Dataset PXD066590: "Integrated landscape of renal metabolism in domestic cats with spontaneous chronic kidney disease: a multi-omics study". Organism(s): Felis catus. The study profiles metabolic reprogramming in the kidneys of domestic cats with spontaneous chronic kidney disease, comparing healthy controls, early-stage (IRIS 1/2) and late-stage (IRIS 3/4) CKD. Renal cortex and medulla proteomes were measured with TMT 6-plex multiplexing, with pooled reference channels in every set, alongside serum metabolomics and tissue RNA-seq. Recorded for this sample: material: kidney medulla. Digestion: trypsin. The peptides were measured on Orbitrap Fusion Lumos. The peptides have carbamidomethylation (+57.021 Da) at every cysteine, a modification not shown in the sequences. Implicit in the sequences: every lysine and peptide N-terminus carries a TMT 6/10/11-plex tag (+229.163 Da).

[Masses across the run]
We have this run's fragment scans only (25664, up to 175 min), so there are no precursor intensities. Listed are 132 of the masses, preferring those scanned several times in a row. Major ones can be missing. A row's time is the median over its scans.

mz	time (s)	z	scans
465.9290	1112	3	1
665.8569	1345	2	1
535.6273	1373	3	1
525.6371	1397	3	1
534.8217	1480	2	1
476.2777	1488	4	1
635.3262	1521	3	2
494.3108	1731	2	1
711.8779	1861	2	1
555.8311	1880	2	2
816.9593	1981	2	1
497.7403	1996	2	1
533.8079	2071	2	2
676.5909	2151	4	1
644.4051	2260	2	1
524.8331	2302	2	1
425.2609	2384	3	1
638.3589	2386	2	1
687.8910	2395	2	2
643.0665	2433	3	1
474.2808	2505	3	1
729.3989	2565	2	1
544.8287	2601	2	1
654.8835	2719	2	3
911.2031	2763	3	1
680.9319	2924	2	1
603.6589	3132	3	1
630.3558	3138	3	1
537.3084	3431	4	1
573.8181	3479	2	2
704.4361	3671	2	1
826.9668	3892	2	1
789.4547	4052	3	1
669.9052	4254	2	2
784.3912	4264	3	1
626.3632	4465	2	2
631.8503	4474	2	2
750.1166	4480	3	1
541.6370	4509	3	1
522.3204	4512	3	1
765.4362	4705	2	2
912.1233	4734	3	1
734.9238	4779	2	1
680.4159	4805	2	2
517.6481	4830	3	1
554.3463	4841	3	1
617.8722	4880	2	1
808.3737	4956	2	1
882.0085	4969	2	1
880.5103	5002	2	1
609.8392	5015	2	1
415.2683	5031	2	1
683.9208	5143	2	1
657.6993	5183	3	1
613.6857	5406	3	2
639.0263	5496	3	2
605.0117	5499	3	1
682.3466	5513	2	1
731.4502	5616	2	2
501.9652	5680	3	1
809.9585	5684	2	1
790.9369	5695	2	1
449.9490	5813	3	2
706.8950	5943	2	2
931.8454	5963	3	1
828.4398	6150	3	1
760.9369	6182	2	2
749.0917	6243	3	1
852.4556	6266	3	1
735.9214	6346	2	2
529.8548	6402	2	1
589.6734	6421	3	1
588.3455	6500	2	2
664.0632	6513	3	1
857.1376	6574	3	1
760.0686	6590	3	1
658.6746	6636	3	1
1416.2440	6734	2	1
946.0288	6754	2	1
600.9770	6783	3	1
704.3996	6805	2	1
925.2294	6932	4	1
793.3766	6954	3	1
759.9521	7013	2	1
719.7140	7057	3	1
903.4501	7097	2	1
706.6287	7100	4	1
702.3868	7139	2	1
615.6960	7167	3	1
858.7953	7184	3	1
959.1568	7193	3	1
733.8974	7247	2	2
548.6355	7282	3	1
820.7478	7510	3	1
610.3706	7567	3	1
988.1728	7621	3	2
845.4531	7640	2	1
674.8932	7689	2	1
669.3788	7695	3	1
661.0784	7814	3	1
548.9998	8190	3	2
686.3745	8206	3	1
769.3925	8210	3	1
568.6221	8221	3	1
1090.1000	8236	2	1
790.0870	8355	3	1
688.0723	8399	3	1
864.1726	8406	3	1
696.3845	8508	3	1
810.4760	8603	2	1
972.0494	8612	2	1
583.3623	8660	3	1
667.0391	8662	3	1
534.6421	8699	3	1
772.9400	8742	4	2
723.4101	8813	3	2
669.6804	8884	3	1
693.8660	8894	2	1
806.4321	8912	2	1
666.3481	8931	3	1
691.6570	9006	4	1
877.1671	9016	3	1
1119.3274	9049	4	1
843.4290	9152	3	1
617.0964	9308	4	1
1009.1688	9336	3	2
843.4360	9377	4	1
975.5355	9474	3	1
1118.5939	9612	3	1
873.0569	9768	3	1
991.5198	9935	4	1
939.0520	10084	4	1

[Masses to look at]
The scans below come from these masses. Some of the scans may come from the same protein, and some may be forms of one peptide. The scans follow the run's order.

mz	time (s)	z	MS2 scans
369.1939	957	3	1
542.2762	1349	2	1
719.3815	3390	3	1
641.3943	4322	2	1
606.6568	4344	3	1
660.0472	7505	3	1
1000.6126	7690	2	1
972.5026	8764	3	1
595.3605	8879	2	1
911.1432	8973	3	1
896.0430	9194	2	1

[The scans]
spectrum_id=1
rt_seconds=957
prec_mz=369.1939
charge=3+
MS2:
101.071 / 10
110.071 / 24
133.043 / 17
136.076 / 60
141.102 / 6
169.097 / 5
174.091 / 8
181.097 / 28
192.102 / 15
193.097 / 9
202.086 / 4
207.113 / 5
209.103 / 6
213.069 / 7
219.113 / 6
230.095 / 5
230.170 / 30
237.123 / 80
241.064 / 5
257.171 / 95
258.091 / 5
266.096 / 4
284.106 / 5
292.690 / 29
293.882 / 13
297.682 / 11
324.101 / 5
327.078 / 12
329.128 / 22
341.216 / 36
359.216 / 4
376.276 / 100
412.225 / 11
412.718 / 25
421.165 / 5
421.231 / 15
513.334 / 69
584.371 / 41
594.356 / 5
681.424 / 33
Peptide call: none found

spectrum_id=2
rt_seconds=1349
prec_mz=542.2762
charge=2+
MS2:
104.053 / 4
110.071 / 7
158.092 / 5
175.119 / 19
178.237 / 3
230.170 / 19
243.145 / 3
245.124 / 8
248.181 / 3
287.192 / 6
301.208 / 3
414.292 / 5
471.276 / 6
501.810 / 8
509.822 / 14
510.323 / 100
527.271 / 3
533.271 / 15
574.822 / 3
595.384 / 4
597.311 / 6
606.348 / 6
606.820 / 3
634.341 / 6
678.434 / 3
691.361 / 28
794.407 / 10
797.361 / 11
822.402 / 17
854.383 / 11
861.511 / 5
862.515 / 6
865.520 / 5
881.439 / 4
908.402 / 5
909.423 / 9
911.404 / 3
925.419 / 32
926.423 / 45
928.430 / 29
Peptide call: GPSYGMSR
Est. probability: 99%
Alternatives: none in contention
From: Transgelin (TAGLN, A0ABI8ADB1)
Interpreted peaks:
* 175.12 = y1
* 797.36 = y7
* 287.19 = b1
* 471.28 = b3
* 634.34 = b4
* 691.36 = b5
* 822.40 = b6
* 158.09 = y1-NH3
* 245.12 = y2-NH3
* 606.35 = a4
* 794.41 = a6
* 533.27 = precursor-H2O²⁺
* 104.05 = immonium M
* 230.17 = whole tag

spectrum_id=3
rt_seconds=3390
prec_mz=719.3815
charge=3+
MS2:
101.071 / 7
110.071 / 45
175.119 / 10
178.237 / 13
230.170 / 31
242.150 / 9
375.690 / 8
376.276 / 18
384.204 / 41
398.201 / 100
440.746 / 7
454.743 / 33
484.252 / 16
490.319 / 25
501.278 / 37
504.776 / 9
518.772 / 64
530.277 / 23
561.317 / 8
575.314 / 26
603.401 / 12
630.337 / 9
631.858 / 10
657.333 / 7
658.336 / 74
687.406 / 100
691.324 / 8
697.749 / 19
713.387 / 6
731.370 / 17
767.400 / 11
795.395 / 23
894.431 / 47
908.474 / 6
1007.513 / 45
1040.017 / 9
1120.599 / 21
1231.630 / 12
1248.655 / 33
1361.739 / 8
Peptide call: DGQQHIQLLYTEPGATR
Est. probability: 99%
Alternatives: none in contention
From: Thrombospondin-like N-terminal domain-containing protein (COL18A1, A0ABI7ZPG2)
Interpreted peaks:
* 175.12 = y1
* 501.28 = y5
* 731.37 = y7
* 894.43 = y8
* 1007.51 = y9
* 1120.60 = y10
* 1248.66 = y11
* 1361.74 = y12
* 530.28 = b3
* 658.34 = b4
* 795.40 = b5
* 398.20 = b5²⁺
* 908.47 = b6
* 454.74 = b6²⁺
* 518.77 = b7²⁺
* 575.31 = b8²⁺
* 631.86 = b9²⁺
* 713.39 = b10²⁺
* 484.25 = y5-NH3
* 1231.63 = y11-NH3
* 384.20 = b2-H2O
* 630.34 = a4
* 767.40 = a5
* 242.15 = int IQ
* 101.07 = immonium Q
* 110.07 = immonium H
* 230.17 = whole tag

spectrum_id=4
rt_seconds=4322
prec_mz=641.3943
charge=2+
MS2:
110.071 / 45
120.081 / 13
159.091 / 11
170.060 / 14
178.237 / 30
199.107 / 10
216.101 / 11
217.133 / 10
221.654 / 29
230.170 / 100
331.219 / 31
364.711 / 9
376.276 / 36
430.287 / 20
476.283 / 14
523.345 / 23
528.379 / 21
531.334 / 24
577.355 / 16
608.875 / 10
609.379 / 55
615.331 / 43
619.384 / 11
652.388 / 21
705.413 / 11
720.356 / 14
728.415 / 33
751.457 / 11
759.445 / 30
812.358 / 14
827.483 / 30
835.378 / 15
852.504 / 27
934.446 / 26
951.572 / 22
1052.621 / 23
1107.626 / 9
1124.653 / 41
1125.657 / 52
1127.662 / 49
Peptide call: TVTVEFK
Est. probability: 99%
Alternatives: none in contention
From: SEC24 homolog C, COPII coat complex component (SEC24C, A0ABI7ZV11)
Interpreted peaks:
* 376.28 = y1
* 523.35 = y2
* 652.39 = y3
* 751.46 = y4
* 852.50 = y5
* 951.57 = y6
* 331.22 = b1
* 430.29 = b2
* 531.33 = b3
* 759.45 = b5
* 120.08 = immonium F
* 230.17 = whole tag

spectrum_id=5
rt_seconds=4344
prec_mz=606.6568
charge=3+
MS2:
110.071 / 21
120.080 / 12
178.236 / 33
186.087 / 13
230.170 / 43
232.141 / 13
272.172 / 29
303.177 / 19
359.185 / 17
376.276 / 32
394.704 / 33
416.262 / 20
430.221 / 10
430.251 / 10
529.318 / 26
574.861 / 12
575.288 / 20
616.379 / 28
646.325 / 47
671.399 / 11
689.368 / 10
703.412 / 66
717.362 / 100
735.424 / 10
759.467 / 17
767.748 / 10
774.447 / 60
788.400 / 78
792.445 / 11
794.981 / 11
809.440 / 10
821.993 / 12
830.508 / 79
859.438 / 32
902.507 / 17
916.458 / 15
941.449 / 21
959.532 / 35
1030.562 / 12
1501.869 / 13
Peptide call: TEDAAAAGQASSLLAGR
Est. probability: 99%
Alternatives: none in contention
From: Thrombospondin-like N-terminal domain-containing protein (COL18A1, A0ABI7ZPG2)
Interpreted peaks:
* 232.14 = y2
* 303.18 = y3
* 416.26 = y4
* 616.38 = y6
* 703.41 = y7
* 774.45 = y8
* 902.51 = y9
* 959.53 = y10
* 1030.56 = y11
* 575.29 = b3
* 646.33 = b4
* 717.36 = b5
* 788.40 = b6
* 859.44 = b7
* 916.46 = b8
* 689.37 = a5
* 186.09 = int GQ
* 230.17 = whole tag

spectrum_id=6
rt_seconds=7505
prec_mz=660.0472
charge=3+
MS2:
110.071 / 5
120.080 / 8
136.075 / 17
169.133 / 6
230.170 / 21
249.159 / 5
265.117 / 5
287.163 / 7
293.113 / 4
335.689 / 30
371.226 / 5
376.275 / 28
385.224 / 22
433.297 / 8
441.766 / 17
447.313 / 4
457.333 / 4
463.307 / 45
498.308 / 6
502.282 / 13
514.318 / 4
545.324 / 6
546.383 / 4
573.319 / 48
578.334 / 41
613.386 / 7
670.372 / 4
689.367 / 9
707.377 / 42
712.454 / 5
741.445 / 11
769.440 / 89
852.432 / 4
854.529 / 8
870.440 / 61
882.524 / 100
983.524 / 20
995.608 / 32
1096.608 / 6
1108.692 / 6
Peptide call: VGQVVLSGVDTM[Oxidation]LGK isolated at M+1
Est. probability: 40%
Alternatives: none in contention
From: Perilipin (PLIN3, A0ABI8AS21), if the peptide is right
Interpreted peaks:
* 376.28 = y1
* 433.30 = y2
* 546.38 = y3
* 514.32 = b3
* 613.39 = b4
* 712.45 = b5
* 230.17 = whole tag

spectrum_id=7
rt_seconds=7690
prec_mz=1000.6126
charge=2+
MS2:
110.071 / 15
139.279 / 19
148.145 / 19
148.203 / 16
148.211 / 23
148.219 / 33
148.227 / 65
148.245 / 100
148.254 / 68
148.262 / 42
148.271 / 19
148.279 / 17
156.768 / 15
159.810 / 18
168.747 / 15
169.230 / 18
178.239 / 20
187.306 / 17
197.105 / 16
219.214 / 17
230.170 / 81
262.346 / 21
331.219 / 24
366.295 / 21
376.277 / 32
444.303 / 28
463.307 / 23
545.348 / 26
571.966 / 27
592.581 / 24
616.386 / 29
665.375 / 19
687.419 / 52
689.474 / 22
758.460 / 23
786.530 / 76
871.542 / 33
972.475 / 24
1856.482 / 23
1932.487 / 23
Peptide call: TLTAAAISGAQPLLSK
Est. probability: 99%
Alternatives: none in contention
From: Perilipin (PLIN3, A0ABI8AS21)
Interpreted peaks:
* 376.28 = y1
* 463.31 = y2
* 689.47 = y4
* 786.53 = y5
* 331.22 = b1
* 444.30 = b2
* 545.35 = b3
* 616.39 = b4
* 687.42 = b5
* 758.46 = b6
* 871.54 = b7
* 230.17 = whole tag

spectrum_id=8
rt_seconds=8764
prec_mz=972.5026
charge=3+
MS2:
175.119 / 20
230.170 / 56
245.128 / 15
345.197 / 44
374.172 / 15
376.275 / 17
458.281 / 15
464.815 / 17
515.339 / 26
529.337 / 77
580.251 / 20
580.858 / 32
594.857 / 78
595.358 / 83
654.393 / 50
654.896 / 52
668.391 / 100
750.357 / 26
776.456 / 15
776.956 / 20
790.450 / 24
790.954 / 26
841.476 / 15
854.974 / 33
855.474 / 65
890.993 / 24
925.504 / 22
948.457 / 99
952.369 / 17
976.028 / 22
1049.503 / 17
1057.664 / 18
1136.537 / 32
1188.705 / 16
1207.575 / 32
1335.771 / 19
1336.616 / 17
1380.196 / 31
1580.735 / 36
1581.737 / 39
Peptide call: DILKEMFPFEASTPTGISASCR
Est. probability: 99%
Alternatives: none in contention
From: Thymopoietin (TMPO, A0ABI7Z763)
Interpreted peaks:
* 175.12 = y1
* 580.25 = y5
* 750.36 = y7
* 948.46 = y9
* 1049.50 = y10
* 1136.54 = y11
* 1207.58 = y12
* 1336.62 = y13
* 1580.74 = y15
* 345.20 = b1
* 458.28 = b2
* 464.82 = b4²⁺
* 1057.66 = b5
* 529.34 = b5²⁺
* 1188.71 = b6
* 594.86 = b6²⁺
* 1335.77 = b7
* 668.39 = b7²⁺
* 790.45 = b9²⁺
* 854.97 = b10²⁺
* 245.13 = int FP
* 374.17 = int PFE
* 230.17 = whole tag
* 595.36 = b6²⁺ isotope
* 790.95 = b9²⁺ isotope
* 855.47 = b10²⁺ isotope
* 1581.74 = y15 isotope

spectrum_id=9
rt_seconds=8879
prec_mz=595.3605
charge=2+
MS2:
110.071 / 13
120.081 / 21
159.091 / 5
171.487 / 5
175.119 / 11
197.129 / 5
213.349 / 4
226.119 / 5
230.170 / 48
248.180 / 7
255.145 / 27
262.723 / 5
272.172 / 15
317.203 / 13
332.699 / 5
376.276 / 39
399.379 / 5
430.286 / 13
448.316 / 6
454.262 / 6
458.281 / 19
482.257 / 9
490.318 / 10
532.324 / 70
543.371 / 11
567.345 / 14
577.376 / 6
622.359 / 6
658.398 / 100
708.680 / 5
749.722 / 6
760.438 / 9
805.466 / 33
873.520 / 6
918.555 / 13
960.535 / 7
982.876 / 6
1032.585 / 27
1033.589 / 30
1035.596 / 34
Peptide call: SLLDFLPR
Est. probability: 99%
Alternatives: none in contention
From: SEC24 homolog C, COPII coat complex component (SEC24C, A0ABI7ZV11)
Interpreted peaks:
* 175.12 = y1
* 272.17 = y2
* 532.32 = y4
* 760.44 = y6
* 873.52 = y7
* 317.20 = b1
* 430.29 = b2
* 543.37 = b3
* 658.40 = b4
* 805.47 = b5
* 918.56 = b6
* 255.15 = y2-NH3
* 120.08 = immonium F
* 230.17 = whole tag

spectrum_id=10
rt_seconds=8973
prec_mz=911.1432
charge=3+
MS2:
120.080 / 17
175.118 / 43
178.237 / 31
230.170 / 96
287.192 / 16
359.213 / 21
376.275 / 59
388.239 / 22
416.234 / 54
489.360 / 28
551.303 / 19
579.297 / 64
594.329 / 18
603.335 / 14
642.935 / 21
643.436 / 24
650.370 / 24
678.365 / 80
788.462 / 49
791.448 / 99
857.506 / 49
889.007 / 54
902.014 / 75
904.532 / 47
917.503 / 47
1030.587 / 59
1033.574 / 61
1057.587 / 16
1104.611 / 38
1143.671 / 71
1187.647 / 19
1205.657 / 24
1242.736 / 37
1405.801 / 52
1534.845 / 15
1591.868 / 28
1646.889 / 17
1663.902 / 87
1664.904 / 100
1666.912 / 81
Peptide call: unidentified

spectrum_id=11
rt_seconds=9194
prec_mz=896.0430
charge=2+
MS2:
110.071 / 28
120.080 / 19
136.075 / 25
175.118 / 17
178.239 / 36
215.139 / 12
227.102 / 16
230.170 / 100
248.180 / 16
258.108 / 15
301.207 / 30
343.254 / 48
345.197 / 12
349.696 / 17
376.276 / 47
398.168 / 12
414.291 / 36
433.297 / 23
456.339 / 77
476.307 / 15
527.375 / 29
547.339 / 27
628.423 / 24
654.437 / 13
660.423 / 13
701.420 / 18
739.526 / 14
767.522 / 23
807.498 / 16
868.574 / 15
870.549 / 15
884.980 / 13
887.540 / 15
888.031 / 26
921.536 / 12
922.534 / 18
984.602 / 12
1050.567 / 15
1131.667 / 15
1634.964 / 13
Peptide call: ALLTLENFINGK
Est. probability: 99%
Alternatives: none in contention
From: Aldehyde dehydrogenase domain-containing protein (ALDH8A1, A0ABI7X8L8)
Interpreted peaks:
* 376.28 = y1
* 433.30 = y2
* 547.34 = y3
* 660.42 = y4
* 807.50 = y5
* 921.54 = y6
* 301.21 = b1
* 414.29 = b2
* 527.38 = b3
* 628.42 = b4
* 870.55 = b6
* 1131.67 = b8
* 120.08 = immonium F
* 230.17 = whole tag

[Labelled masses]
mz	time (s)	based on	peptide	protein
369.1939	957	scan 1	unknown	-
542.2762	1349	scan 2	GPSYGMSR	TAGLN
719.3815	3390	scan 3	DGQQHIQLLYTEPGATR	COL18A1
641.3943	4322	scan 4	TVTVEFK	SEC24C
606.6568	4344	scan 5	TEDAAAAGQASSLLAGR	COL18A1
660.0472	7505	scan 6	VGQVVLSGVDTM[Oxidation]LGK isolated at M+1 (only a guess)	PLIN3, if the peptide is right
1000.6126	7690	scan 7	TLTAAAISGAQPLLSK	PLIN3
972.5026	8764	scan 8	DILKEMFPFEASTPTGISASCR	TMPO
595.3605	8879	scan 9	SLLDFLPR	SEC24C
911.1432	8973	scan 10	unknown	-
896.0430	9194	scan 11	ALLTLENFINGK	ALDH8A1

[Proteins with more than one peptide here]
- Scans 3 and 5: 2 peptides of Thrombospondin-like N-terminal domain-containing protein (COL18A1, A0ABI7ZPG2). These scans cover residues 316-332 and 1448-1464 of its 1492 residues.
- Scans 4 and 9: 2 peptides of SEC24 homolog C, COPII coat complex component (SEC24C, A0ABI7ZV11). These scans cover residues 554-561 and 813-819 of its 1119 residues.